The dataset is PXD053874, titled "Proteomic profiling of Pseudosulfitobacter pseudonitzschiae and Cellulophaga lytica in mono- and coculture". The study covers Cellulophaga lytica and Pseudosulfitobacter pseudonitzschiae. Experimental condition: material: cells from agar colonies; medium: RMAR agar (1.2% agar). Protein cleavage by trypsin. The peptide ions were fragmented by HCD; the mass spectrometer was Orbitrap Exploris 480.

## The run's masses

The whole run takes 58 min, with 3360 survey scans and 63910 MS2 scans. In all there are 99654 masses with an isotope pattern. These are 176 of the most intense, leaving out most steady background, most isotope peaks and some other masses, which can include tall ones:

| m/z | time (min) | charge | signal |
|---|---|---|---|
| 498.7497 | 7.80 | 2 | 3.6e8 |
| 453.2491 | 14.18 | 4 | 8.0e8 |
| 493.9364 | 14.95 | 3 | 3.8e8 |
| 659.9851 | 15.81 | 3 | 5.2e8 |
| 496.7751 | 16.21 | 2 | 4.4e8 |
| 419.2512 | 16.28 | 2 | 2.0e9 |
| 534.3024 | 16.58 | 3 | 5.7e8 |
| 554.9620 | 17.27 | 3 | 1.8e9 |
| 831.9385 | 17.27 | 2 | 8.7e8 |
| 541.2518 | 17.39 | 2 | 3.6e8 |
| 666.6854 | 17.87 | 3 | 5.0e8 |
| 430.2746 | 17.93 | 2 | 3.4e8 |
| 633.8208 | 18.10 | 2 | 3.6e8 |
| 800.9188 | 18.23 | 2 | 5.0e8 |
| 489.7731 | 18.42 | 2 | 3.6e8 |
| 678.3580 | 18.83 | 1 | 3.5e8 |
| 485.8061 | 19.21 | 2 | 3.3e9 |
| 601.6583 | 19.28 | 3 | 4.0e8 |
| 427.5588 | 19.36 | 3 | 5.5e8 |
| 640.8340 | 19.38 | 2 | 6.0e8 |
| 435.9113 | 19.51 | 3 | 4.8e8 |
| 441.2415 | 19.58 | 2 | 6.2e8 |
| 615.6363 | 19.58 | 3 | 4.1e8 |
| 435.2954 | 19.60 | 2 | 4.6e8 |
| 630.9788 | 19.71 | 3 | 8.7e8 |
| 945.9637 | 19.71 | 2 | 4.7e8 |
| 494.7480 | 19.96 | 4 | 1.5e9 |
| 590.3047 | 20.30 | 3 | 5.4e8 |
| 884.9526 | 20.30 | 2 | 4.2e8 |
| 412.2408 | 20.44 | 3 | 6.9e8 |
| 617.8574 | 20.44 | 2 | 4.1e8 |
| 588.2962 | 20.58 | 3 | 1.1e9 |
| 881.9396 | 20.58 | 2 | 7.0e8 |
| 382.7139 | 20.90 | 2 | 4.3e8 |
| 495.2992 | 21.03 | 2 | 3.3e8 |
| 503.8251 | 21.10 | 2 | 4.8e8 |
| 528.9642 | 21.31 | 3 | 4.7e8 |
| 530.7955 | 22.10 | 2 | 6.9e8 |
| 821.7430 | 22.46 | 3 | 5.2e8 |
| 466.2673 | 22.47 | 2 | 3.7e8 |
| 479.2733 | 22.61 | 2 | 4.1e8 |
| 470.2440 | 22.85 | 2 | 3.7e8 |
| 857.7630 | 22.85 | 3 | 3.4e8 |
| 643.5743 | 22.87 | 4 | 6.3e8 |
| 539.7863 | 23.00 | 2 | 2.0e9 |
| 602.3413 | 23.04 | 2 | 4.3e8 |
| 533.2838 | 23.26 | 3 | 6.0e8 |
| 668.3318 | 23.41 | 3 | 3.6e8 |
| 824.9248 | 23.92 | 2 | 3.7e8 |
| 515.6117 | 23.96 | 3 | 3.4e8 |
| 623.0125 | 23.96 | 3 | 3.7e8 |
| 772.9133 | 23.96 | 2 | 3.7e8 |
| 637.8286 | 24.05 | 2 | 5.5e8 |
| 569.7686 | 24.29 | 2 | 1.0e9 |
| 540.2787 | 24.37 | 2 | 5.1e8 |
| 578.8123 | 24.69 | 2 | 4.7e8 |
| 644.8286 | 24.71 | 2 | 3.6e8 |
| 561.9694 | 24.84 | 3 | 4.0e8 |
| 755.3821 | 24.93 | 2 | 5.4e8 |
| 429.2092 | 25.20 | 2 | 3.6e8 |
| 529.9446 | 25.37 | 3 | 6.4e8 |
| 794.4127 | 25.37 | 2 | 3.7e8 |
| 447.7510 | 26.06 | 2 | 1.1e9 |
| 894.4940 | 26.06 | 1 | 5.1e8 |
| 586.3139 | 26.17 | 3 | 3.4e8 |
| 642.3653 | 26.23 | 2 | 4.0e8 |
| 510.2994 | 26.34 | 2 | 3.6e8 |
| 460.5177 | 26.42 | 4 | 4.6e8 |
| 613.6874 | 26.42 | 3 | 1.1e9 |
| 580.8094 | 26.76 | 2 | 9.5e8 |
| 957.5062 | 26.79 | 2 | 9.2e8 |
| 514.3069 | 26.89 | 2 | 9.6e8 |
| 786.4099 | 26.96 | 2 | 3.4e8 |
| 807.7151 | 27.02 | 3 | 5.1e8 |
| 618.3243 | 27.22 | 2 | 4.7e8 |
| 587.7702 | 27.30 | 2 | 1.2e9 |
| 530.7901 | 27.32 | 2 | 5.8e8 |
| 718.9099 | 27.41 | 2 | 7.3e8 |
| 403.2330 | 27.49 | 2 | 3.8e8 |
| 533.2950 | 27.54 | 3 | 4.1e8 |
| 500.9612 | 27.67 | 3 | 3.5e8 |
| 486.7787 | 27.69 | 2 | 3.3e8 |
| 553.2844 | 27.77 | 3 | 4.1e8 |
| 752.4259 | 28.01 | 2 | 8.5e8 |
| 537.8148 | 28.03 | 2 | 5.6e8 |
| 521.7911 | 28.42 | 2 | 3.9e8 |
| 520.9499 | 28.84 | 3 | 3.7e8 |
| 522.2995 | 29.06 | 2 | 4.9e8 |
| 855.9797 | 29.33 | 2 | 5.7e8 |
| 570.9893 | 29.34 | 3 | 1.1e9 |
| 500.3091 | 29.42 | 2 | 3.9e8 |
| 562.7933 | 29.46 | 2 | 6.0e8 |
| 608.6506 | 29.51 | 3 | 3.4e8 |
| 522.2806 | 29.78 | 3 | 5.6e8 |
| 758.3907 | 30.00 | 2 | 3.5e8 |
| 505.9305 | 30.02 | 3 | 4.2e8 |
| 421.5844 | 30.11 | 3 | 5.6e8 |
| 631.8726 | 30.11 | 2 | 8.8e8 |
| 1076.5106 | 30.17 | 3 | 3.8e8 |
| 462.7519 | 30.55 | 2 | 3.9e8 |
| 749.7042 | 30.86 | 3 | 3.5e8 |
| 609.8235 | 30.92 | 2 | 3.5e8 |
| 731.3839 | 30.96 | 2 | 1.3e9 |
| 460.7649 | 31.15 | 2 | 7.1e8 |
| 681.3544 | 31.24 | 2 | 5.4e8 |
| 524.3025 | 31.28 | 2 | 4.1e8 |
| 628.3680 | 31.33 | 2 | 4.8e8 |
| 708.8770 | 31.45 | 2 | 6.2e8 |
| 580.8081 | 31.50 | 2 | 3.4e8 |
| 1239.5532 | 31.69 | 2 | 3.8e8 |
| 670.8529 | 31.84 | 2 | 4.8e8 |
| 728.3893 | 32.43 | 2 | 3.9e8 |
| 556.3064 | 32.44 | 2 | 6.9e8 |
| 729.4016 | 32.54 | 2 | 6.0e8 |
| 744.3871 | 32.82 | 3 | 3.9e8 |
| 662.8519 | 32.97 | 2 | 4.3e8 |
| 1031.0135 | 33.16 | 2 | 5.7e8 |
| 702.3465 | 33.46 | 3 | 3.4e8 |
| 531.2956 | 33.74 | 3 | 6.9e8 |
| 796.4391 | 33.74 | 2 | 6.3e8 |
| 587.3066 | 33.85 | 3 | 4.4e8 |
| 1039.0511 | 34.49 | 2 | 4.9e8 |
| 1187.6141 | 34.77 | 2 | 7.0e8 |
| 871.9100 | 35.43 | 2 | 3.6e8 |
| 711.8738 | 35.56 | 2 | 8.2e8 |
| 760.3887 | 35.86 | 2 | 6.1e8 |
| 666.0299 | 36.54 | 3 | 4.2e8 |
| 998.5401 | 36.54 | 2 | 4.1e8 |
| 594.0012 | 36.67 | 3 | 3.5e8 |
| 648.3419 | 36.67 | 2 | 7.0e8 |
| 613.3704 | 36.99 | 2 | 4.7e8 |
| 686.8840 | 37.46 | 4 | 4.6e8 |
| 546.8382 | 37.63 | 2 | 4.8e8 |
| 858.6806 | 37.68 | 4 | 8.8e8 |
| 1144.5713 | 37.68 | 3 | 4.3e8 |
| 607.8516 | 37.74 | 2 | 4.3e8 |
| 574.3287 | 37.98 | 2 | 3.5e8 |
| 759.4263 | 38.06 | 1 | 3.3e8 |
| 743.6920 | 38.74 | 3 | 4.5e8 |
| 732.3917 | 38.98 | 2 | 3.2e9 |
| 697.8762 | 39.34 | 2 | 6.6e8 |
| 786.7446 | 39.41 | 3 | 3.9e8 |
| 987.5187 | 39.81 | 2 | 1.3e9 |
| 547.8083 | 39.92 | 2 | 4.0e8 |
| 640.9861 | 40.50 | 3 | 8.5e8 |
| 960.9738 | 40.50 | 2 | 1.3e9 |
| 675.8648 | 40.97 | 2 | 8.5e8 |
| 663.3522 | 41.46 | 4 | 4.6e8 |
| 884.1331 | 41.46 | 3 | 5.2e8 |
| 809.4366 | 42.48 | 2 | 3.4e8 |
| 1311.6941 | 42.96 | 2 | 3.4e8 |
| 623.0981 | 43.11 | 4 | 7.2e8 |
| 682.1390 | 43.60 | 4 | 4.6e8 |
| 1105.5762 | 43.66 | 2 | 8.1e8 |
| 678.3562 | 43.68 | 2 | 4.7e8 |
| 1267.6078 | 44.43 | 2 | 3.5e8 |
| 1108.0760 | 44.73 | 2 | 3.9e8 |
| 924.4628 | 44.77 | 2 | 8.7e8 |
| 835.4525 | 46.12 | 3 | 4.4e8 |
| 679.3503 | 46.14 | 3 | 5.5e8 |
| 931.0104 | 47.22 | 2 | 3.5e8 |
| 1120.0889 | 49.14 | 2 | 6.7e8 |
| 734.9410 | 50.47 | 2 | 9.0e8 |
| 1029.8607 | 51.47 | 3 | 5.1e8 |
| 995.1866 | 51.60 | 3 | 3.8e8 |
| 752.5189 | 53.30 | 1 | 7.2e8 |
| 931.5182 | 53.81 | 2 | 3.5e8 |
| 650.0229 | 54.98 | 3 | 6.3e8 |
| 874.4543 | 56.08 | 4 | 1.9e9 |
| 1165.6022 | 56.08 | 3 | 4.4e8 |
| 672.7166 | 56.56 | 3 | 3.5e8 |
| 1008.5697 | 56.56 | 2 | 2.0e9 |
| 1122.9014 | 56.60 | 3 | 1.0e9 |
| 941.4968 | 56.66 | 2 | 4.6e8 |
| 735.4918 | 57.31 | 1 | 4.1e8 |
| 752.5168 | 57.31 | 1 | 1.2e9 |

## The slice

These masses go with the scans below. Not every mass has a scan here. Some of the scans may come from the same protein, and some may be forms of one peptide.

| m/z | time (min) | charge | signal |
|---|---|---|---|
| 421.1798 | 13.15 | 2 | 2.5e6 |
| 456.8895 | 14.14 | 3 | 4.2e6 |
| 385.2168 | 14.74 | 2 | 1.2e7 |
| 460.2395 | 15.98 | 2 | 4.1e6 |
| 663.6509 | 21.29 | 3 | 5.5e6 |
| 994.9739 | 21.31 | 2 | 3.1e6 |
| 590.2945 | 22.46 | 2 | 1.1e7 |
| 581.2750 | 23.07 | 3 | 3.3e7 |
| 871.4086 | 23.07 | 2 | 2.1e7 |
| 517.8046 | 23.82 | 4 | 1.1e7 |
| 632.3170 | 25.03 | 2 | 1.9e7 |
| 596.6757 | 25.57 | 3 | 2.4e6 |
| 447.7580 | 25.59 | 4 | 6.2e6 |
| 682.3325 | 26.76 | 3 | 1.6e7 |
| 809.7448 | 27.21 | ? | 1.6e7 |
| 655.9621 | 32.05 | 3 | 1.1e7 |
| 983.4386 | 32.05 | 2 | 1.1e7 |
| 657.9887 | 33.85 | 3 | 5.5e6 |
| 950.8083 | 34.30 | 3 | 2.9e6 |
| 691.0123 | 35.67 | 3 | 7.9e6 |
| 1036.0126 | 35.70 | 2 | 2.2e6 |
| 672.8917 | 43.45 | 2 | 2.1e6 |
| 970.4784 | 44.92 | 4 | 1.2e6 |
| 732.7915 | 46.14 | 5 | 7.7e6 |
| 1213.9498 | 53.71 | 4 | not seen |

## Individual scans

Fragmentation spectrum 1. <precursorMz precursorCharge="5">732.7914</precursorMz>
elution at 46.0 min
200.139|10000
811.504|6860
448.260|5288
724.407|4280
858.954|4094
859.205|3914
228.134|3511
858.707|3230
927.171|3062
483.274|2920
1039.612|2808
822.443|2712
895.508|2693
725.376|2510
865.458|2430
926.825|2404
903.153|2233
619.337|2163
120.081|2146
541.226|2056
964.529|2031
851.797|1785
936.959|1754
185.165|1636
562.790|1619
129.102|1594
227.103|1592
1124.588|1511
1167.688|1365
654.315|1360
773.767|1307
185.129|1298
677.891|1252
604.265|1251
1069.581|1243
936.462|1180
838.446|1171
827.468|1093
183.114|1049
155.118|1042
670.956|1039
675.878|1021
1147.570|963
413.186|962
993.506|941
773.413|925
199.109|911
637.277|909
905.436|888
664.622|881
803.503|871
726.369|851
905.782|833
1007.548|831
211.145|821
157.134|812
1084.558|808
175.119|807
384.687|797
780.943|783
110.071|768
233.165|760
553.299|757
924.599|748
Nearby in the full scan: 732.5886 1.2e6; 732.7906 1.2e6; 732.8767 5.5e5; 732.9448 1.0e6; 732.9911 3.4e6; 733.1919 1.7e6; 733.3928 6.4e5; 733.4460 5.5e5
First choice: none found

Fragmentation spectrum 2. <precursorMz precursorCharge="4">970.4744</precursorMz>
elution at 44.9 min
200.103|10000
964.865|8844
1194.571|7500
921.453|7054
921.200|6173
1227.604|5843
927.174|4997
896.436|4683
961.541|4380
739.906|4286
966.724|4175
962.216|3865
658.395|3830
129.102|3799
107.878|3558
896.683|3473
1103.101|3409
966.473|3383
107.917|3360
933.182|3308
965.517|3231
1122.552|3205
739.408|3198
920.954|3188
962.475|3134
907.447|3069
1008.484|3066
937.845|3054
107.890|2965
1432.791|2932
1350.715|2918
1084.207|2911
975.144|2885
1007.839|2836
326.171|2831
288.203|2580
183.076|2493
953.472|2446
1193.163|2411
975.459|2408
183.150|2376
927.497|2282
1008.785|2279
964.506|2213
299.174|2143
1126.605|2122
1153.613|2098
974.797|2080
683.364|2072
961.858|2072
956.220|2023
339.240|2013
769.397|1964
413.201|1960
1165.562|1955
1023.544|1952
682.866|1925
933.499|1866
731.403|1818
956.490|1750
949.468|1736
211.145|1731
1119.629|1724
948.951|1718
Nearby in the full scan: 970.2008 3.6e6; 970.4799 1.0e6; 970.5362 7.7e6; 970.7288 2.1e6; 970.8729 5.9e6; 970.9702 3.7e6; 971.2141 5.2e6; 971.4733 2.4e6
First choice: no confident match

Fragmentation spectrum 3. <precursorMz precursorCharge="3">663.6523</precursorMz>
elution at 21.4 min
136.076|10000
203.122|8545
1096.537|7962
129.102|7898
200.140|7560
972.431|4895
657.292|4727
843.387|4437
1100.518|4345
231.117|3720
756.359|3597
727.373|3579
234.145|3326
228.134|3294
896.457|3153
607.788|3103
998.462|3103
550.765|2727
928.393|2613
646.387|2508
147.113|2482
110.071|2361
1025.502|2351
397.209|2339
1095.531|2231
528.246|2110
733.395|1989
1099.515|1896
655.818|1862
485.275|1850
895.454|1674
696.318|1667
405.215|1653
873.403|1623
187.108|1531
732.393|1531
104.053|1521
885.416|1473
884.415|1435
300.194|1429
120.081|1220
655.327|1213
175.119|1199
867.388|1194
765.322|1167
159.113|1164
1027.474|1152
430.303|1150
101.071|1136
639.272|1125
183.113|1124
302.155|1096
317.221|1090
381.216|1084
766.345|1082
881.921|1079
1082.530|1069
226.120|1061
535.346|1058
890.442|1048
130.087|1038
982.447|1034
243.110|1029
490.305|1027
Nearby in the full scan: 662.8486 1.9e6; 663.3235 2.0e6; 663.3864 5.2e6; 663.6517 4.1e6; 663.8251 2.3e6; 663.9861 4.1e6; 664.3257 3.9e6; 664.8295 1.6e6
First choice: NIKEQNYTNQVEMYSK
Match confidence: confident, 99%
Source protein: GLPGLI family protein (Celly_1961, F0RD82)
Peak labels: 147.113 [y(1)] | 234.145 [y(2)] | 397.209 [y(3)] | 528.246 [y(4)] | 657.292 [y(5)] | 756.359 [y(6)] | 884.415 [y(7)] | 998.462 [y(8)] | 1099.515 [y(9)] | 228.134 [b(2)] | 485.275 [b(4)] | 727.373 [b(6)] | 890.442 [b(7)] | 129.102 [y(1)-H2O] | 130.087 [y(1)-NH3] | 867.388 [y(7)-NH3] | 873.403 [b(7)-NH3] | 200.140 [a(2)] | 101.071 [Imm-Q] | 104.053 [Imm-M] | 136.076 [Imm-Y] | 885.416 [y(7) isotope]

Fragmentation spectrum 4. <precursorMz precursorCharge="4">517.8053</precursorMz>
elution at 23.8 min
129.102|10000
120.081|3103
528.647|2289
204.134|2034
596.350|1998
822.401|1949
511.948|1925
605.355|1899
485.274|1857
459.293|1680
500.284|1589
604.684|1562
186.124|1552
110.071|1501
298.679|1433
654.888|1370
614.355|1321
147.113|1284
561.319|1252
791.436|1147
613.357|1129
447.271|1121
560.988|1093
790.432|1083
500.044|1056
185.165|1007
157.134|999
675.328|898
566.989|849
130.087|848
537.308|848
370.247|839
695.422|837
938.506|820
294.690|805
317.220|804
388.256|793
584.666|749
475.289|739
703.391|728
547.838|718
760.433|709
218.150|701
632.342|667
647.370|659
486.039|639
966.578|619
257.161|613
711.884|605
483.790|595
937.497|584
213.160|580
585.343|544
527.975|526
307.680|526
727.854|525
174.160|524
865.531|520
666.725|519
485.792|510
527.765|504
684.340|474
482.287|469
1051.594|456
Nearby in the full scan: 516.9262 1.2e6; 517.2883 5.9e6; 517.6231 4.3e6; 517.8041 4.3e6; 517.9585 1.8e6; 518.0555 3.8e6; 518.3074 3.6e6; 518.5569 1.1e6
First choice: no reliable match

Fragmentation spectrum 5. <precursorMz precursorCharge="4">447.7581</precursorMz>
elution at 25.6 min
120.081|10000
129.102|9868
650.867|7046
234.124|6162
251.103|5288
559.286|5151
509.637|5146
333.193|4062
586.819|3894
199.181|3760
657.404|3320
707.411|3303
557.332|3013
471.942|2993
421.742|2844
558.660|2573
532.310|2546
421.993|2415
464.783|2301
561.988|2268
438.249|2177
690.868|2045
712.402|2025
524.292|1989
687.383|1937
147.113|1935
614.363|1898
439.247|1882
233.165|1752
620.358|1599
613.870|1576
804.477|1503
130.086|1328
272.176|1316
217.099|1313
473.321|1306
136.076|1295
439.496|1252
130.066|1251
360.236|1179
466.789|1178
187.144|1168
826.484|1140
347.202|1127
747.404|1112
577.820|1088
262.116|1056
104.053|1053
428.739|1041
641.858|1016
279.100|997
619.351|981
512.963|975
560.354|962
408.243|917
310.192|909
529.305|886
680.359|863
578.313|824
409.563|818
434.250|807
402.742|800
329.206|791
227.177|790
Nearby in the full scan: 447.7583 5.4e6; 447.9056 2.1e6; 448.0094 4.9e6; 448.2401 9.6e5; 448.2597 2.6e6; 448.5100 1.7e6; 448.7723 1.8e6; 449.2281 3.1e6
First choice: NFLIKDELKKPEWK
Match confidence: confident, 99%
Source protein: GLPGLI family protein (Celly_1961, F0RD82)
Peak labels: 147.113 [y(1)] | 333.193 [y(2)] | 559.286 [y(4)] | 687.383 [y(5)] | 408.243 [y(6)²⁺] | 464.783 [y(7)²⁺] | 310.192 [y(7)³⁺] | 529.305 [y(8)²⁺] | 586.819 [y(9)²⁺] | 650.867 [y(10)²⁺] | 434.250 [y(10)³⁺] | 707.411 [y(11)²⁺] | 471.942 [y(11)³⁺] | 509.637 [y(12)³⁺] | 558.660 [y(13)³⁺] | 262.116 [b(2)] | 129.102 [y(1)-H2O] | 130.086 [y(1)-NH3] | 577.820 [y(9)-H2O²⁺] | 641.858 [y(10)-H2O²⁺] | 234.124 [a(2)] | 199.181 [LI-CO internal] | 227.177 [LI internal] | 120.081 [Imm-F]

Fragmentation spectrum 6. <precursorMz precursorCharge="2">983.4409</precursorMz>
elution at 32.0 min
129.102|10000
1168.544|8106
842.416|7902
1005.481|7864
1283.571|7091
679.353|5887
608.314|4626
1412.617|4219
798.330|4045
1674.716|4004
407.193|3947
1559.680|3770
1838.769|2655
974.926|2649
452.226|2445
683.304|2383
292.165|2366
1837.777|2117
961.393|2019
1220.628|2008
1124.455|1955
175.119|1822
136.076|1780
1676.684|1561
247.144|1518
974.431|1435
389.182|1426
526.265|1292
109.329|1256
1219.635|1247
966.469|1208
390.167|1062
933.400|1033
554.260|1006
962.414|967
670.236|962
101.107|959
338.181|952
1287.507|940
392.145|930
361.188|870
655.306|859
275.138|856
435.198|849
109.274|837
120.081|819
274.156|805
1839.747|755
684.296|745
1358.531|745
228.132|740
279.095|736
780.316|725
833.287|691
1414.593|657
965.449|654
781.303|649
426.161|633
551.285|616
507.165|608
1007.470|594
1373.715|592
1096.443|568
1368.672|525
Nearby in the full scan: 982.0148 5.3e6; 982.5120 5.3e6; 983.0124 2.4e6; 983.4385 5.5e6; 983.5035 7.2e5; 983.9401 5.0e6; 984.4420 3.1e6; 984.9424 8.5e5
First choice: KYDFEDYYYAGVNYR
Match confidence: confident, 99%
Source protein: Putative membrane protein (Celly_1318, F0RHA4)
Peak labels: 175.119 [y(1)] | 338.181 [y(2)] | 452.226 [y(3)] | 608.314 [y(5)] | 679.353 [y(6)] | 842.416 [y(7)] | 1005.481 [y(8)] | 1168.544 [y(9)] | 1283.571 [y(10)] | 1412.617 [y(11)] | 1559.680 [y(12)] | 1674.716 [y(13)] | 1837.777 [y(14)] | 292.165 [b(2)] | 407.193 [b(3)] | 554.260 [b(4)] | 683.304 [b(5)] | 798.330 [b(6)] | 961.393 [b(7)] | 1124.455 [b(8)] | 435.198 [y(3)-NH3] | 274.156 [b(2)-H2O] | 275.138 [b(2)-NH3] | 389.182 [b(3)-H2O] | 390.167 [b(3)-NH3] | 780.316 [b(6)-H2O] | 781.303 [b(6)-NH3] | 101.107 [a(1)] | 526.265 [a(4)] | 655.306 [a(5)] | 933.400 [a(7)] | 974.431 [precursor-H2O²⁺] | 974.926 [precursor-NH3²⁺] | 228.132 [AGV internal] | 279.095 [YD internal] | 392.145 [DFE internal] | 120.081 [Imm-F] | 136.076 [Imm-Y] | 1838.769 [y(14) isotope]

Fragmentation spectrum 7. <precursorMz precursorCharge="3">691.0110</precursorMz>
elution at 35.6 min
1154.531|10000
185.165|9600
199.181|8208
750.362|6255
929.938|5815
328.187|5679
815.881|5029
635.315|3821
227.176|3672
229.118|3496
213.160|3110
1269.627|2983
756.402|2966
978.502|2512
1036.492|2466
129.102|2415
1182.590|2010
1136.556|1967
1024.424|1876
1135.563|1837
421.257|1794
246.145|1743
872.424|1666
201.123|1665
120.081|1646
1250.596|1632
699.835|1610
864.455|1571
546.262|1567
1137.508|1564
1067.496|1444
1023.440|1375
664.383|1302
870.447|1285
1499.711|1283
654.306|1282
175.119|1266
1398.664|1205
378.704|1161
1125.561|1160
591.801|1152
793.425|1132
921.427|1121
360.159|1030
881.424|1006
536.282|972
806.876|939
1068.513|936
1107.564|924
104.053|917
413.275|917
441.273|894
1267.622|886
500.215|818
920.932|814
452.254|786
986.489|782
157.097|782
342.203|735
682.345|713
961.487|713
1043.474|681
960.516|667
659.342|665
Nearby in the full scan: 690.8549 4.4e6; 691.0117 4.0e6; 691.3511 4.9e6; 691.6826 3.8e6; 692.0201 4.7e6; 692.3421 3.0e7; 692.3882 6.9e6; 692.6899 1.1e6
First choice: VIDLMTESGFNAEKDFVR
Match confidence: confident, 99%
Source protein: Iron-sulfur cluster assembly accessory protein (Celly_1512, F0R9K4)
Peak labels: 175.119 [y(1)] | 421.257 [y(3)] | 536.282 [y(4)] | 664.383 [y(5)] | 793.425 [y(6)] | 864.455 [y(7)] | 978.502 [y(8)] | 1125.561 [y(9)] | 1182.590 [y(10)] | 591.801 [y(10)²⁺] | 1269.627 [y(11)] | 635.315 [y(11)²⁺] | 1398.664 [y(12)] | 699.835 [y(12)²⁺] | 1499.711 [y(13)] | 750.362 [y(13)²⁺] | 815.881 [y(14)²⁺] | 872.424 [y(15)²⁺] | 929.938 [y(16)²⁺] | 986.489 [y(17)²⁺] | 213.160 [b(2)] | 328.187 [b(3)] | 441.273 [b(4)] | 961.487 [y(8)-NH3] | 1107.564 [y(9)-H2O] | 806.876 [y(14)-H2O²⁺] | 920.932 [y(16)-H2O²⁺] | 921.427 [y(16)-NH3²⁺] | 185.165 [a(2)] | 413.275 [a(4)] | 201.123 [ID-CO internal] | 229.118 [ID internal] | 342.203 [IDL internal] | 360.159 [DLM internal] | 104.053 [Imm-M] | 120.081 [Imm-F]

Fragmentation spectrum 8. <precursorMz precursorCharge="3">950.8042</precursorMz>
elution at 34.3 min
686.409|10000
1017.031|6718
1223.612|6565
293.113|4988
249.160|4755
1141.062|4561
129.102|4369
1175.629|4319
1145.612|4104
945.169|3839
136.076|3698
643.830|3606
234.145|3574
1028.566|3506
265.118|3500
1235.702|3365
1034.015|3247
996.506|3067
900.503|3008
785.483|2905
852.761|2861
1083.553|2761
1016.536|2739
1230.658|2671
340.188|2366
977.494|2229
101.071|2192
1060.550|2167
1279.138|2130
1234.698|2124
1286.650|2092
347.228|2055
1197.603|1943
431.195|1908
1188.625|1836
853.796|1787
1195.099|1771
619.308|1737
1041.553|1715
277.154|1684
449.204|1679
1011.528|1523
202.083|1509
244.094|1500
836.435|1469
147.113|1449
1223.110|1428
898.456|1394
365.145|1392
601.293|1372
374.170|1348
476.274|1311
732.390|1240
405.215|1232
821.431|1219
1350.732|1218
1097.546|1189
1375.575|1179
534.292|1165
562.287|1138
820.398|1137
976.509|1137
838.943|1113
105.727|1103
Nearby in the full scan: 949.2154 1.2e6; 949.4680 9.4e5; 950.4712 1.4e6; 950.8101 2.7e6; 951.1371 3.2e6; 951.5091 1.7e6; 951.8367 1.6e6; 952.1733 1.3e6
First choice: GGVNEISTNAIAEQMETKPSSVTDMIK
Match confidence: possible, 60%
Close rivals: another sequence or form, possible, 40%
Source protein: Transcriptional regulator MntR (Celly_1686, F0RAV4), if the peptide is right
Peak labels: 147.113 [y(1)] | 977.494 [y(9)] | 1097.546 [y(20)²⁺] | 1141.062 [y(21)²⁺] | 1197.603 [y(22)²⁺] | 129.102 [y(1)-H2O] | 1188.625 [y(11)-H2O] | 101.071 [Imm-Q]
Another precursor seems to contribute: EYVGLGIKPAKADGNYFQDVPLEISK/3 at m/z 951.17, with 234.145 [y(2)] | 293.113 [b(2)] | 347.228 [y(3)] | 449.204 [b(4)] | 476.274 [y(4)] | 562.287 [b(5)] | 619.308 [b(6)] | 686.409 [y(6)] | 785.483 [y(7)] | 900.503 [y(8)] | 1028.566 [y(9)] | 1175.629 [y(10)]

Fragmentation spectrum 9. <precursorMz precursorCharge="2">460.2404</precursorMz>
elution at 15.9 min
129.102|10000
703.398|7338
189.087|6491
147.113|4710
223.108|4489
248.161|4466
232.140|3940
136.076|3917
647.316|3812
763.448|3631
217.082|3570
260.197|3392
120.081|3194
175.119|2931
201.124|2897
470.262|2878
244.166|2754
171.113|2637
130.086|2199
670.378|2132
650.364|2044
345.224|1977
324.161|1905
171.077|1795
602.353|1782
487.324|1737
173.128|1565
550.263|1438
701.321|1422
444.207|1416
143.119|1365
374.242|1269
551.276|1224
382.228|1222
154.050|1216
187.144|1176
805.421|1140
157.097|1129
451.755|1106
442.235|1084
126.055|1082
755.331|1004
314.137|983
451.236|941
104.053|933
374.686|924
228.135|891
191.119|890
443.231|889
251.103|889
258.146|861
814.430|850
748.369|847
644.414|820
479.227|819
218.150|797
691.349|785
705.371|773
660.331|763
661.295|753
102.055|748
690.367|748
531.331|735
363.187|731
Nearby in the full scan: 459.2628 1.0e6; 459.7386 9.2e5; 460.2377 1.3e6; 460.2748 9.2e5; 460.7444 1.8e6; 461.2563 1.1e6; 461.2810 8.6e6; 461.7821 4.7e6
First choice: SETDLNLK
Match confidence: probable, 95%
Source protein: Putative membrane protein (Celly_1318, F0RHA4)
Peak labels: 147.113 [y(1)] | 260.197 [y(2)] | 374.242 [y(3)] | 487.324 [y(4)] | 244.166 [y(4)²⁺] | 602.353 [y(5)] | 703.398 [y(6)] | 217.082 [b(2)] | 129.102 [y(1)-H2O] | 130.086 [y(1)-NH3] | 814.430 [y(7)-H2O] | 189.087 [a(2)] | 451.236 [precursor-H2O²⁺] | 444.207 [TDLN internal] | 102.055 [Imm-E]

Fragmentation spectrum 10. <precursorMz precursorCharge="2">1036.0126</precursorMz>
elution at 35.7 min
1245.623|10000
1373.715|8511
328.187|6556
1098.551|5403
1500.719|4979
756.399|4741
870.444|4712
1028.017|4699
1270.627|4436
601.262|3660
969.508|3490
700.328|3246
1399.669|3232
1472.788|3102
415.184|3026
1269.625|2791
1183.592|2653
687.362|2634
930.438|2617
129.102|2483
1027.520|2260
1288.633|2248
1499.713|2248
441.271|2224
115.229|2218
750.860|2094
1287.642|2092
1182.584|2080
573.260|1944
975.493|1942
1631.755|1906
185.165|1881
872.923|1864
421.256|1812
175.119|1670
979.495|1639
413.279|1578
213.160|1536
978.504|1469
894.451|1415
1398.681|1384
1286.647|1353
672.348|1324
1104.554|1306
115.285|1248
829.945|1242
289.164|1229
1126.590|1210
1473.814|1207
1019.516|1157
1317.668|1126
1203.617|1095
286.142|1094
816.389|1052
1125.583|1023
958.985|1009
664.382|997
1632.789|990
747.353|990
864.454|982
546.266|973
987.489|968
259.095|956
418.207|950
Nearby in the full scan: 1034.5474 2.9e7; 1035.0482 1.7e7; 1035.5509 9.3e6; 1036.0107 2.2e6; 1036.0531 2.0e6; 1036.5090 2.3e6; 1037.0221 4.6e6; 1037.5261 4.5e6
Same neutral mass as scan 7, in a different charge state and at about the same time. The peaks in common include scan 7's y(3), y(5), y(7), y(8), y(10), y(11), y(12) and y(13).
First choice: VIDLMTESGFNAEKDFVR
Match confidence: confident, 99%
Source protein: Iron-sulfur cluster assembly accessory protein (Celly_1512, F0R9K4)
Peak labels: 175.119 [y(1)] | 421.256 [y(3)] | 664.382 [y(5)] | 864.454 [y(7)] | 978.504 [y(8)] | 1182.584 [y(10)] | 1269.625 [y(11)] | 1398.681 [y(12)] | 1499.713 [y(13)] | 213.160 [b(2)] | 328.187 [b(3)] | 441.271 [b(4)] | 185.165 [a(2)] | 413.279 [a(4)] | 1183.592 [y(10) isotope]

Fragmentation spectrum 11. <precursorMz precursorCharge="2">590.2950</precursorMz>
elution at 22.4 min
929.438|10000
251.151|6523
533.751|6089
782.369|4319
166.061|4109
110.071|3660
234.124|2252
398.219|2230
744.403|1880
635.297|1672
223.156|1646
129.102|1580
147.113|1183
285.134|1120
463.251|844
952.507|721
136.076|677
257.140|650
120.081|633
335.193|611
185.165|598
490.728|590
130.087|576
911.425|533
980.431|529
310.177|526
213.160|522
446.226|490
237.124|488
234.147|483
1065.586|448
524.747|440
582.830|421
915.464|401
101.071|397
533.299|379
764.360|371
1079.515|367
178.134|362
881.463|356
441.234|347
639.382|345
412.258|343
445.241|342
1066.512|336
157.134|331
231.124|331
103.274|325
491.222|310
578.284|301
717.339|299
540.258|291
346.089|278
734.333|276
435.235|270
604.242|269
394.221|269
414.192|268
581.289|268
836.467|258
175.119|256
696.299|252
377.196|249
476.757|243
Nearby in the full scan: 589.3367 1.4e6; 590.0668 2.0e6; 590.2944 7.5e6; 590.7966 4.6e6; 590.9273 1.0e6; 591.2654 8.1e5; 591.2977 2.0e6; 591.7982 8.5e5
First choice: no reliable match
A peptide near this m/z would explain some peaks: KHQLQDDDVLVIAHPSHLYK/4 at m/z 589.82, with 147.113 [y(1)] | 310.177 [y(2)] | 394.221 [b(3)] | 744.403 [y(6)] | 881.463 [y(7)] | 1065.586 [y(9)] | 1079.515 [b(9)]

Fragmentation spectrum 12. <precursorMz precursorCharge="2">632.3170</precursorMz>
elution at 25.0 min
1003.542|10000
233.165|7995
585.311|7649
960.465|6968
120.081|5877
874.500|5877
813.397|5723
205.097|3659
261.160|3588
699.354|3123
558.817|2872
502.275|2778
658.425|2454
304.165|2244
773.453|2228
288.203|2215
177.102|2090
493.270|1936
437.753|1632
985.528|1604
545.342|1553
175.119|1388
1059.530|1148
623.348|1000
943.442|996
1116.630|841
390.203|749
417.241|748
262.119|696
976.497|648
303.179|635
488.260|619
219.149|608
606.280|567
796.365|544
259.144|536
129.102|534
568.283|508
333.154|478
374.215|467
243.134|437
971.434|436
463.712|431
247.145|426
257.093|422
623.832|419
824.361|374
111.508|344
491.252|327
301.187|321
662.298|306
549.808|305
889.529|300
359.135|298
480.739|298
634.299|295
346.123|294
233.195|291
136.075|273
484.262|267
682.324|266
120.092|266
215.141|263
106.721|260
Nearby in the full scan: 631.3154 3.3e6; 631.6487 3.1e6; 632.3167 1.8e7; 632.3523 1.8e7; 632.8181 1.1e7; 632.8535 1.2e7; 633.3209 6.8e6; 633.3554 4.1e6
First choice: GFVFNNPNAQR
Match confidence: confident, 99%
Source protein: Iron-sulfur cluster assembly accessory protein (Celly_1512, F0R9K4)
Peak labels: 175.119 [y(1)] | 303.179 [y(2)] | 374.215 [y(3)] | 488.260 [y(4)] | 585.311 [y(5)] | 699.354 [y(6)] | 813.397 [y(7)] | 960.465 [y(8)] | 480.739 [y(8)²⁺] | 1059.530 [y(9)] | 205.097 [b(2)] | 304.165 [b(3)] | 568.283 [y(5)-NH3] | 682.324 [y(6)-NH3] | 796.365 [y(7)-NH3] | 662.298 [b(6)-NH3] | 943.442 [b(9)-H2O] | 177.102 [a(2)] | 219.149 [FV-CO internal] | 247.145 [FV internal] | 262.119 [FN internal] | 120.081 [Imm-F]
Another precursor seems to contribute: FLETDIKEIR/2 at m/z 632.35, with 261.160 [b(2)] | 288.203 [y(2)] | 390.203 [b(3)] | 491.252 [b(4)] | 545.342 [y(4)] | 606.280 [b(5)] | 658.425 [y(5)] | 773.453 [y(6)] | 874.500 [y(7)] | 976.497 [b(8)] | 1003.542 [y(8)] | 1116.630 [y(9)]

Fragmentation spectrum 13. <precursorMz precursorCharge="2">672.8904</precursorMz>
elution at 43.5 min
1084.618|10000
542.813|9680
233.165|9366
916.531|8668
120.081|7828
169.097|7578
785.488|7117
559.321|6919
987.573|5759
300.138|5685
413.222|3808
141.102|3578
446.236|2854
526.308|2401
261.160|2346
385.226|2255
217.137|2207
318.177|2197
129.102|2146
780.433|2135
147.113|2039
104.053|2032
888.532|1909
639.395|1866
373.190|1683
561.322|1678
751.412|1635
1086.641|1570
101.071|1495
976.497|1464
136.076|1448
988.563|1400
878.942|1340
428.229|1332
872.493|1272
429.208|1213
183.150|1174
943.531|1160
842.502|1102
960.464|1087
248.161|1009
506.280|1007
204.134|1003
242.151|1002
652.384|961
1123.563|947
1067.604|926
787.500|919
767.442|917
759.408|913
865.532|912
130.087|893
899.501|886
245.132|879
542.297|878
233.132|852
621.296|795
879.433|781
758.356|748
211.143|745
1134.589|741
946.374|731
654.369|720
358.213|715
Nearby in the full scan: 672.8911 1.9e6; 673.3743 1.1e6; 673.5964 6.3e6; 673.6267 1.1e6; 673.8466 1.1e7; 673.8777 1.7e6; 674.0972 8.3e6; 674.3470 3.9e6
First choice: FLPAMILLQNGK
Match confidence: confident, 99%
Source protein: Glycosyl transferase family 2 (Celly_0056, F0RFE9)
Peak labels: 147.113 [y(1)] | 204.134 [y(2)] | 318.177 [y(3)] | 446.236 [y(4)] | 559.321 [y(5)] | 785.488 [y(7)] | 916.531 [y(8)] | 987.573 [y(9)] | 1084.618 [y(10)] | 542.813 [y(10)²⁺] | 261.160 [b(2)] | 358.213 [b(3)] | 129.102 [y(1)-H2O] | 130.087 [y(1)-NH3] | 428.229 [y(4)-H2O] | 429.208 [y(4)-NH3] | 542.297 [y(5)-NH3] | 899.501 [y(8)-NH3] | 233.165 [a(2)] | 141.102 [PA-CO internal] | 169.097 [PA internal] | 183.150 [LP-CO internal] | 211.143 [LP internal] | 217.137 [MI-CO internal] | 242.151 [LQ internal] | 245.132 [MI internal] | 300.138 [PAM internal] | 413.222 [LPAM internal] | 526.308 [PAMIL internal] | 639.395 [PAMILL internal] | 101.071 [Imm-Q] | 104.053 [Imm-M] | 120.081 [Imm-F]
Another precursor seems to contribute: ERPVGIQIFGANLDSMLR/3 at m/z 672.70, with 506.280 [y(4)] | 652.384 [b(6)] | 780.433 [b(7)] | 1123.563 [y(10)]

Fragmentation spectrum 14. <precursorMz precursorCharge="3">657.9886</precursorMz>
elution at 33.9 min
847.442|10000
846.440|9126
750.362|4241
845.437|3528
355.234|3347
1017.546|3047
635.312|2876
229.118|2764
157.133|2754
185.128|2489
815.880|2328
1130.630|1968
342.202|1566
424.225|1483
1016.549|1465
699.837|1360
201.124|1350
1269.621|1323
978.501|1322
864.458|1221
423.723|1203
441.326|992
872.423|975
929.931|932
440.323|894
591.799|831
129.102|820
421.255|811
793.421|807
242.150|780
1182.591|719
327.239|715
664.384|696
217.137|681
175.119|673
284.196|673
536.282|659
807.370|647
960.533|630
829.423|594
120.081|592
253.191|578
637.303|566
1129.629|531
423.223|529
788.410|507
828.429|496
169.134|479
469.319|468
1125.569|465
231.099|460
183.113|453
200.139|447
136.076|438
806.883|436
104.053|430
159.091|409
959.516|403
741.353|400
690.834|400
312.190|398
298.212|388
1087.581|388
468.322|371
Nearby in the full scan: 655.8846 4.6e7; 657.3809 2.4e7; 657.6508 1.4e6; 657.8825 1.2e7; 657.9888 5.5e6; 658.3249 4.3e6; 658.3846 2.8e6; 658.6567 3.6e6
Relative to scan 10, this peptide measures about 99.07 Da lighter. Recurring here: that scan's y(1), y(3), y(5), y(7), y(8), y(10) and y(11). Moved by the same mass: that scan's b(3) to 229.118 (b(2) here), b(4) to 342.202 (b(3) here).
First choice: IDLMTESGFNAEKDFVR
Match confidence: confident, 99%
Source protein: Iron-sulfur cluster assembly accessory protein (Celly_1512, F0R9K4)
Peak labels: 175.119 [y(1)] | 421.255 [y(3)] | 536.282 [y(4)] | 664.384 [y(5)] | 793.421 [y(6)] | 864.458 [y(7)] | 978.501 [y(8)] | 1125.569 [y(9)] | 1182.591 [y(10)] | 591.799 [y(10)²⁺] | 1269.621 [y(11)] | 635.312 [y(11)²⁺] | 699.837 [y(12)²⁺] | 750.362 [y(13)²⁺] | 815.880 [y(14)²⁺] | 872.423 [y(15)²⁺] | 929.931 [y(16)²⁺] | 229.118 [b(2)] | 342.202 [b(3)] | 846.440 [y(7)-H2O] | 423.723 [y(7)-H2O²⁺] | 690.834 [y(12)-H2O²⁺] | 741.353 [y(13)-H2O²⁺] | 806.883 [y(14)-H2O²⁺] | 807.370 [y(14)-NH3²⁺] | 201.124 [a(2)] | 231.099 [TE internal] | 104.053 [Imm-M] | 120.081 [Imm-F]

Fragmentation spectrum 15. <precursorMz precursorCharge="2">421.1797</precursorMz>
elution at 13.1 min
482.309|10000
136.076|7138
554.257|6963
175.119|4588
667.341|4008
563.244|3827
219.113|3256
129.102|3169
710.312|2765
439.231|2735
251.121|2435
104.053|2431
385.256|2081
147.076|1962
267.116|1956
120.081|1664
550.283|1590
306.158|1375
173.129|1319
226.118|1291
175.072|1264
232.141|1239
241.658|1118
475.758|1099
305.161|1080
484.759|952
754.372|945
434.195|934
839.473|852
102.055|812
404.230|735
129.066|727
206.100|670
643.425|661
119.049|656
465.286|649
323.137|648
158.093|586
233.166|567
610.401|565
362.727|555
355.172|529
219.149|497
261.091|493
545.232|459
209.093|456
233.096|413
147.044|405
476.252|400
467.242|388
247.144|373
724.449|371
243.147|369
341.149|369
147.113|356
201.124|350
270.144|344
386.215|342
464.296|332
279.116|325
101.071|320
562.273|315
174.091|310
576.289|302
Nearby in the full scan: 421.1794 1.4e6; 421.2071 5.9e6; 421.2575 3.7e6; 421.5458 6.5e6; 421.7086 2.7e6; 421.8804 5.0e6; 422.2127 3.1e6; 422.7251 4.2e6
First choice: MFESDGR
Match confidence: confident, 98%
Source protein: Putative membrane protein (Celly_1318, F0RHA4)
Peak labels: 175.119 [y(1)] | 232.141 [y(2)] | 563.244 [y(5)] | 710.312 [y(6)] | 279.116 [b(2)] | 158.093 [y(1)-NH3] | 209.093 [y(4)-NH3²⁺] | 545.232 [y(5)-H2O] | 251.121 [a(2)] | 102.055 [Imm-E] | 104.053 [Imm-M] | 120.081 [Imm-F]
Another precursor seems to contribute: SSIDTYR/2 at m/z 421.21, with 175.072 [b(2)] | 439.231 [y(3)] | 554.257 [y(4)] | 667.341 [y(5)] | 754.372 [y(6)]

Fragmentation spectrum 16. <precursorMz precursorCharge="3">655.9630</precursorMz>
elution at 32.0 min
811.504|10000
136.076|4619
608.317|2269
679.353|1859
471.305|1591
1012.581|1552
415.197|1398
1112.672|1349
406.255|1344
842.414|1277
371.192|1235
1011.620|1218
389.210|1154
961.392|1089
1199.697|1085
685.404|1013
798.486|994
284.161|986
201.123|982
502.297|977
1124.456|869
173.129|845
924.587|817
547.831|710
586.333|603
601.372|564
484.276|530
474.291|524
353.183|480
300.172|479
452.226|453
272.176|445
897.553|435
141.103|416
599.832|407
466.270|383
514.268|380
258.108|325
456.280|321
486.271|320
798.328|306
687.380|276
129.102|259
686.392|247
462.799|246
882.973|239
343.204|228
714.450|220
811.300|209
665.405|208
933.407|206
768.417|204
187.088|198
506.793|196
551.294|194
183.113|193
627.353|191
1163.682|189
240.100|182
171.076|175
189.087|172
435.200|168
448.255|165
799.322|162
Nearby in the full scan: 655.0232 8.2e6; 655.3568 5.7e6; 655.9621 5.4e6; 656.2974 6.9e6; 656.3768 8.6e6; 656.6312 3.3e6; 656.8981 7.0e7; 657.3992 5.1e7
The same neutral mass as scan 6, in a different charge state and at about the same time. Shared peaks include scan 6's b(6), b(7), b(8), y(3), y(5), y(6) and y(7).
First choice: KYDFEDYYYAGVNYR
Match confidence: confident, 99%
Source protein: Putative membrane protein (Celly_1318, F0RHA4)
Peak labels: 452.226 [y(3)] | 551.294 [y(4)] | 608.317 [y(5)] | 679.353 [y(6)] | 842.414 [y(7)] | 798.328 [b(6)] | 961.392 [b(7)] | 1124.456 [b(8)] | 435.200 [y(3)-NH3] | 136.076 [Imm-Y]
Another precursor seems to contribute: ISTSLPLVIGGQK/2 at m/z 656.90, with 201.123 [b(2)] | 502.297 [y(5)] | 714.450 [y(7)] | 811.504 [y(8)] | 924.587 [y(9)] | 1011.620 [y(10)] | 1112.672 [y(11)] | 1199.697 [y(12)]

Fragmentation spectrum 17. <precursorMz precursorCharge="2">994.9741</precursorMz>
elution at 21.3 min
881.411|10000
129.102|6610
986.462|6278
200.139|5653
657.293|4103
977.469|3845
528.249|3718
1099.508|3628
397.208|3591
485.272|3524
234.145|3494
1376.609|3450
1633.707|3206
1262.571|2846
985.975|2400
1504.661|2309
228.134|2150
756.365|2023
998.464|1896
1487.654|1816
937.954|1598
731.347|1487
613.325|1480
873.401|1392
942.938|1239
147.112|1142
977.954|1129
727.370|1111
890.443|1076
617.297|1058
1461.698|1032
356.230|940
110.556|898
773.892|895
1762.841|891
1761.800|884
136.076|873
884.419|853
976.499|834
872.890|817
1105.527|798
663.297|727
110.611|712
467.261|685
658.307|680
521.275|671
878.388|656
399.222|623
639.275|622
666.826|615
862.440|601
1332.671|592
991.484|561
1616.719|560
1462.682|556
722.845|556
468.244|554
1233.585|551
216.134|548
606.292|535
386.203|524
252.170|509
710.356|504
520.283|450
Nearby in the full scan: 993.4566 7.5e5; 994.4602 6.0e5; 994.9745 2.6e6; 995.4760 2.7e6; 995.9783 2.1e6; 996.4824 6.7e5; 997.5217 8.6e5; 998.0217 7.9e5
Same neutral mass as scan 3, in a different charge state and at about the same time. Recurring here: that scan's y(2), y(3), y(4), y(5), y(6), y(7), y(8) and y(9).
First choice: NIKEQNYTNQVEMYSK
Match confidence: confident, 99%
Source protein: GLPGLI family protein (Celly_1961, F0RD82)
Peak labels: 147.112 [y(1)] | 234.145 [y(2)] | 397.208 [y(3)] | 528.249 [y(4)] | 657.293 [y(5)] | 756.365 [y(6)] | 884.419 [y(7)] | 998.464 [y(8)] | 1099.508 [y(9)] | 1262.571 [y(10)] | 1376.609 [y(11)] | 1504.661 [y(12)] | 1633.707 [y(13)] | 1761.800 [y(14)] | 881.411 [y(14)²⁺] | 937.954 [y(15)²⁺] | 228.134 [b(2)] | 356.230 [b(3)] | 485.272 [b(4)] | 613.325 [b(5)] | 727.370 [b(6)] | 890.443 [b(7)] | 991.484 [b(8)] | 1105.527 [b(9)] | 1233.585 [b(10)] | 617.297 [b(10)²⁺] | 1332.671 [b(11)] | 666.826 [b(11)²⁺] | 1461.698 [b(12)] | 731.347 [b(12)²⁺] | 878.388 [b(14)²⁺] | 129.102 [y(1)-H2O] | 216.134 [y(2)-H2O] | 639.275 [y(5)-H2O] | 1487.654 [y(12)-NH3] | 1616.719 [y(13)-NH3] | 872.890 [y(14)-NH3²⁺] | 467.261 [b(4)-H2O] | 468.244 [b(4)-NH3] | 710.356 [b(6)-NH3] | 873.401 [b(7)-NH3] | 658.307 [b(11)-NH3²⁺] | 722.845 [b(12)-NH3²⁺] | 200.139 [a(2)] | 862.440 [a(7)] | 985.975 [precursor-H2O²⁺] | 986.462 [precursor-NH3²⁺] | 386.203 [KEQ internal] | 136.076 [Imm-Y]

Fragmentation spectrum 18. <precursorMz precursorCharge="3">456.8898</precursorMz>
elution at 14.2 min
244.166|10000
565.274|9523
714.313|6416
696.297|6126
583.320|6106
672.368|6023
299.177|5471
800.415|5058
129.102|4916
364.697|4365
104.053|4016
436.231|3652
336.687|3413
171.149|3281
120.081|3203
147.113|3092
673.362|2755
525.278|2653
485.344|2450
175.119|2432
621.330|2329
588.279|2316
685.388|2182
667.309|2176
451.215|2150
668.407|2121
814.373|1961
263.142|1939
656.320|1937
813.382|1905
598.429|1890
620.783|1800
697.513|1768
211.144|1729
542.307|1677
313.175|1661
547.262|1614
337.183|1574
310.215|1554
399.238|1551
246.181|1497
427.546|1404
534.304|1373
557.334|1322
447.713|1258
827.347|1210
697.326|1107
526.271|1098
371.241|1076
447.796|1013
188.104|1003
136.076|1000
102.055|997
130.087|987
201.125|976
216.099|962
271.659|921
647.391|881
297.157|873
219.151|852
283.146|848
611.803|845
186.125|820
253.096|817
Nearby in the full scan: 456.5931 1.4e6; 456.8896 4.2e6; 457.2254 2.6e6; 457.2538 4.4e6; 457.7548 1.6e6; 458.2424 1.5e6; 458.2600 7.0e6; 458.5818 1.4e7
First choice: KRQEMMENFR
Match confidence: confident, 99%
Source protein: GLPGLI family protein (Celly_1961, F0RD82)
Peak labels: 175.119 [y(1)] | 436.231 [y(3)] | 565.274 [y(4)] | 827.347 [y(6)] | 620.783 [y(9)²⁺] | 542.307 [b(4)] | 271.659 [b(4)²⁺] | 547.262 [y(4)-H2O] | 525.278 [b(4)-NH3] | 263.142 [b(4)-NH3²⁺] | 656.320 [b(5)-NH3] | 451.215 [precursor-NH3³⁺] | 102.055 [Imm-E] | 104.053 [Imm-M] | 120.081 [Imm-F]

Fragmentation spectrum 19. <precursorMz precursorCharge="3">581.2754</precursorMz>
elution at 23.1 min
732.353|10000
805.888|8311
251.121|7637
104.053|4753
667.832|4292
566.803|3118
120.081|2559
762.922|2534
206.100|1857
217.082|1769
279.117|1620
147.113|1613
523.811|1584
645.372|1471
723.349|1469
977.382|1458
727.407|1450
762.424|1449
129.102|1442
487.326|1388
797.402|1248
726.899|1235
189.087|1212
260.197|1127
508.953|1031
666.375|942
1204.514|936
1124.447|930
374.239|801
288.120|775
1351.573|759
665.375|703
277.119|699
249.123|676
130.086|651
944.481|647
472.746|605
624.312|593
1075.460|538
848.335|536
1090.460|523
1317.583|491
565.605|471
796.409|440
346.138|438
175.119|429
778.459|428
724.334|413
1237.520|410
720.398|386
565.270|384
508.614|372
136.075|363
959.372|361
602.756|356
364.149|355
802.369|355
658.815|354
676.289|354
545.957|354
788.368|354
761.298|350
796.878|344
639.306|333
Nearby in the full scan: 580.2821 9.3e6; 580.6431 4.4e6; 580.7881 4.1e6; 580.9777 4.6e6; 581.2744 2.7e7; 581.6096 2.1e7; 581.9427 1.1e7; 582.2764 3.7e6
Relative to scan 9, this peptide measures about 822.34 Da heavier. The peaks in common include scan 9's y(1), y(2), y(3) and y(4).
First choice: MFESDGRSETDLNLK
Match confidence: confident, 99%
Source protein: Putative membrane protein (Celly_1318, F0RHA4)
Peak labels: 147.113 [y(1)] | 260.197 [y(2)] | 374.239 [y(3)] | 487.326 [y(4)] | 566.803 [y(10)²⁺] | 624.312 [y(11)²⁺] | 667.832 [y(12)²⁺] | 732.353 [y(13)²⁺] | 805.888 [y(14)²⁺] | 279.117 [b(2)] | 129.102 [y(1)-H2O] | 130.086 [y(1)-NH3] | 723.349 [y(13)-H2O²⁺] | 796.878 [y(14)-H2O²⁺] | 251.121 [a(2)] | 189.087 [ES-CO internal] | 217.082 [ES internal] | 249.123 [FE-CO internal] | 277.119 [FE internal] | 346.138 [FES-H2O internal] | 364.149 [FES internal] | 104.053 [Imm-M] | 120.081 [Imm-F]

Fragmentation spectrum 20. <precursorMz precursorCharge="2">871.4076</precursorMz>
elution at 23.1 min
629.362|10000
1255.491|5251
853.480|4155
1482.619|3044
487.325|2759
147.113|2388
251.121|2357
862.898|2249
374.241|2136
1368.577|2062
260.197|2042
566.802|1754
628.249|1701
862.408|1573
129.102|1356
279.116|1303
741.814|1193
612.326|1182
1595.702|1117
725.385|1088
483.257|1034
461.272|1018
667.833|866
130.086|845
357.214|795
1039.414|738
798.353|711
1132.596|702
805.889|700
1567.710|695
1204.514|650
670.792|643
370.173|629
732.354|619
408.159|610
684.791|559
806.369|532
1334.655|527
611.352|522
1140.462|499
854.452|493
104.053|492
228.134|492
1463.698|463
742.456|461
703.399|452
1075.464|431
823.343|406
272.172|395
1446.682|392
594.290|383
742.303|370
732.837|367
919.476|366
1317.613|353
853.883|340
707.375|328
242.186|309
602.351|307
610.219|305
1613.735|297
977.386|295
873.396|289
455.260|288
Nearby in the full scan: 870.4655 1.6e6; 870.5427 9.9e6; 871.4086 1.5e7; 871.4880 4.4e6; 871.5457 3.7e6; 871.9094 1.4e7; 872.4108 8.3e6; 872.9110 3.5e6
The same neutral mass as scan 19, at another charge and at about the same time. The peaks in common include scan 19's y(1), y(2), y(3), y(4), y(10)²⁺, y(12)²⁺, y(13)²⁺ and y(14)²⁺.
First choice: MFESDGRSETDLNLK
Match confidence: confident, 99%
Source protein: Putative membrane protein (Celly_1318, F0RHA4)
Peak labels: 147.113 [y(1)] | 260.197 [y(2)] | 374.241 [y(3)] | 487.325 [y(4)] | 602.351 [y(5)] | 703.399 [y(6)] | 919.476 [y(8)] | 1132.596 [y(10)] | 566.802 [y(10)²⁺] | 1334.655 [y(12)] | 667.833 [y(12)²⁺] | 1463.698 [y(13)] | 732.354 [y(13)²⁺] | 805.889 [y(14)²⁺] | 279.116 [b(2)] | 408.159 [b(3)] | 610.219 [b(5)] | 823.343 [b(7)] | 1039.414 [b(9)] | 1140.462 [b(10)] | 1255.491 [b(11)] | 628.249 [b(11)²⁺] | 1368.577 [b(12)] | 684.791 [b(12)²⁺] | 1482.619 [b(13)] | 741.814 [b(13)²⁺] | 1595.702 [b(14)] | 798.353 [b(14)²⁺] | 129.102 [y(1)-H2O] | 130.086 [y(1)-NH3] | 242.186 [y(2)-H2O] | 357.214 [y(3)-NH3] | 1446.682 [y(13)-NH3] | 251.121 [a(2)] | 1567.710 [a(14)] | 862.408 [precursor-H2O²⁺] | 862.898 [precursor-NH3²⁺] | 228.134 [LN internal] | 104.053 [Imm-M]

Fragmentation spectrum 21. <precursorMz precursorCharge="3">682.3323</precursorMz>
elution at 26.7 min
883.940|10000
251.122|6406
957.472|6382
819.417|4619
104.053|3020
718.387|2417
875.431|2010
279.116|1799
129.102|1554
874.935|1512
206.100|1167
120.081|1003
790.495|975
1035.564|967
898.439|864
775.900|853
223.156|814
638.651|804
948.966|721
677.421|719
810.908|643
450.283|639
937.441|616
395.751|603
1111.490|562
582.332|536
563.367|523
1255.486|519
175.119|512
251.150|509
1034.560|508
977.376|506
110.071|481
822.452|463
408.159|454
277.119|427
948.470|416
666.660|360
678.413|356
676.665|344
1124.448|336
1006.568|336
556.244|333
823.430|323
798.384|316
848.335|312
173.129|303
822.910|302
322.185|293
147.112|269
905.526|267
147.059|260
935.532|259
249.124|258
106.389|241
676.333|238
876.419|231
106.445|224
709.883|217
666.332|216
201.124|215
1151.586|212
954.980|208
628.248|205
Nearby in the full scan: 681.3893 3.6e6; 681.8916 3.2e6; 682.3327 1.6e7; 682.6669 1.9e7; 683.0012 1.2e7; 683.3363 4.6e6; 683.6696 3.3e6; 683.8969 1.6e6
Compared with scan 19, this peptide measures about 303.17 Da heavier. Recurring here: scan 19's b(2). Shifted by that mass, divided by the ion's charge: that scan's y(1) to 450.283 (y(3) here), y(2) to 563.367 (y(4) here), y(4) to 790.495 (y(6) here), y(10)²⁺ to 718.387 (y(12)²⁺ here), y(11)²⁺ to 775.900 (y(13)²⁺ here).
First choice: MFESDGRSETDLNLKFR
Match confidence: confident, 99%
Source protein: Putative membrane protein (Celly_1318, F0RHA4)
Peak labels: 175.119 [y(1)] | 322.185 [y(2)] | 450.283 [y(3)] | 563.367 [y(4)] | 790.495 [y(6)] | 395.751 [y(6)²⁺] | 905.526 [y(7)] | 1006.568 [y(8)] | 718.387 [y(12)²⁺] | 775.900 [y(13)²⁺] | 819.417 [y(14)²⁺] | 883.940 [y(15)²⁺] | 957.472 [y(16)²⁺] | 638.651 [y(16)³⁺] | 279.116 [b(2)] | 408.159 [b(3)] | 1255.486 [b(11)] | 628.248 [b(11)²⁺] | 810.908 [y(14)-NH3²⁺] | 874.935 [y(15)-H2O²⁺] | 875.431 [y(15)-NH3²⁺] | 948.470 [y(16)-H2O²⁺] | 948.966 [y(16)-NH3²⁺] | 251.122 [a(2)] | 676.333 [precursor-H2O³⁺] | 249.124 [FE-CO internal] | 277.119 [FE internal] | 104.053 [Imm-M] | 120.081 [Imm-F] | 676.665 [precursor-H2O³⁺ isotope]

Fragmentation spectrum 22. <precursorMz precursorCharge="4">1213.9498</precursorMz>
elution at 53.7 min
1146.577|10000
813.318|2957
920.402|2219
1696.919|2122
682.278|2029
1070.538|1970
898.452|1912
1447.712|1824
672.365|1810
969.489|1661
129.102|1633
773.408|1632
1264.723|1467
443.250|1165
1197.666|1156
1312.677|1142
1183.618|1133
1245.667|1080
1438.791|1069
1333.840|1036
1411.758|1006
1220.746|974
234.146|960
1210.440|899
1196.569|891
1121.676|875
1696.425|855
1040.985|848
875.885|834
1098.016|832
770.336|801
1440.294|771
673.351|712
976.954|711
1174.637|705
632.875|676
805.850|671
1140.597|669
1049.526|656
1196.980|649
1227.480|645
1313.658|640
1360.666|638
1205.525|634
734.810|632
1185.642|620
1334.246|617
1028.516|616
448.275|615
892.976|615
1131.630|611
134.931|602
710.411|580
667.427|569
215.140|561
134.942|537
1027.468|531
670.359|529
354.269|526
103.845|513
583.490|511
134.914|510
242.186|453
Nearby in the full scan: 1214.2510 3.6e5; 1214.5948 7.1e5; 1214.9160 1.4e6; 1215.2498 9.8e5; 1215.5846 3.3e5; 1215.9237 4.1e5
First choice: no confident match

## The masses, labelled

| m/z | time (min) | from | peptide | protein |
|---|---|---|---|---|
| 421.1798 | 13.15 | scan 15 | MFESDGR | Putative membrane protein (F0RHA4) |
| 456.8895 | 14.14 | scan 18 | KRQEMMENFR | GLPGLI family protein (F0RD82) |
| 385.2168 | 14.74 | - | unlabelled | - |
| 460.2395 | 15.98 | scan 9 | SETDLNLK | Putative membrane protein (F0RHA4) |
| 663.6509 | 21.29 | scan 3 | NIKEQNYTNQVEMYSK | GLPGLI family protein (F0RD82) |
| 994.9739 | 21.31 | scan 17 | NIKEQNYTNQVEMYSK | GLPGLI family protein (F0RD82) |
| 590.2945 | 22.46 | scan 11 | unlabelled | - |
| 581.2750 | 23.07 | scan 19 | MFESDGRSETDLNLK | Putative membrane protein (F0RHA4) |
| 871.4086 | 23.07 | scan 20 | MFESDGRSETDLNLK | Putative membrane protein (F0RHA4) |
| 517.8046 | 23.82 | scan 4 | unlabelled | - |
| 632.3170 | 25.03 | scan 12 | GFVFNNPNAQR | Iron-sulfur cluster assembly accessory protein (F0R9K4) |
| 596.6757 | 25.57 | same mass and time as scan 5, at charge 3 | NFLIKDELKKPEWK | GLPGLI family protein (F0RD82) |
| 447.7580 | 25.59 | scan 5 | NFLIKDELKKPEWK | GLPGLI family protein (F0RD82) |
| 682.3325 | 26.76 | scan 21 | MFESDGRSETDLNLKFR | Putative membrane protein (F0RHA4) |
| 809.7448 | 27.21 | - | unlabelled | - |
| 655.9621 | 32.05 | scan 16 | KYDFEDYYYAGVNYR | Putative membrane protein (F0RHA4) |
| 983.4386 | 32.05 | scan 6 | KYDFEDYYYAGVNYR | Putative membrane protein (F0RHA4) |
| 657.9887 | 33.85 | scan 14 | IDLMTESGFNAEKDFVR | Iron-sulfur cluster assembly accessory protein (F0R9K4) |
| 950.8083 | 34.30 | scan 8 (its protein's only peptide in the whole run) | GGVNEISTNAIAEQMETKPSSVTDMIK (uncertain) | Transcriptional regulator MntR (F0RAV4), if the peptide is right (rests on one peptide) |
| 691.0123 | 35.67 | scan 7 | VIDLMTESGFNAEKDFVR | Iron-sulfur cluster assembly accessory protein (F0R9K4) |
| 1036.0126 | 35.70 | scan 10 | VIDLMTESGFNAEKDFVR | Iron-sulfur cluster assembly accessory protein (F0R9K4) |
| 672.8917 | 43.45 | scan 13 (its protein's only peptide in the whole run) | FLPAMILLQNGK | Glycosyl transferase family 2 (F0RFE9) (rests on one peptide) |
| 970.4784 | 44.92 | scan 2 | unlabelled | - |
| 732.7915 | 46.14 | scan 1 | unlabelled | - |
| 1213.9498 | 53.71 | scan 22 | unlabelled | - |

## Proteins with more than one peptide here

- Scans 3, 5, 17 and 18: 3 peptides of GLPGLI family protein (Celly_1961, F0RD82). These scans cover residues 106-135 and 258-267 of its 277 residues.
- Scans 6, 9, 15, 16, 19, 20 and 21: 5 peptides of Putative membrane protein (Celly_1318, F0RHA4). These scans cover residues 223-254 of its 317 residues.
- Scans 7, 10, 12 and 14: 3 peptides of Iron-sulfur cluster assembly accessory protein (Celly_1512, F0R9K4). These scans cover residues 12-29 and 89-99 of its 109 residues.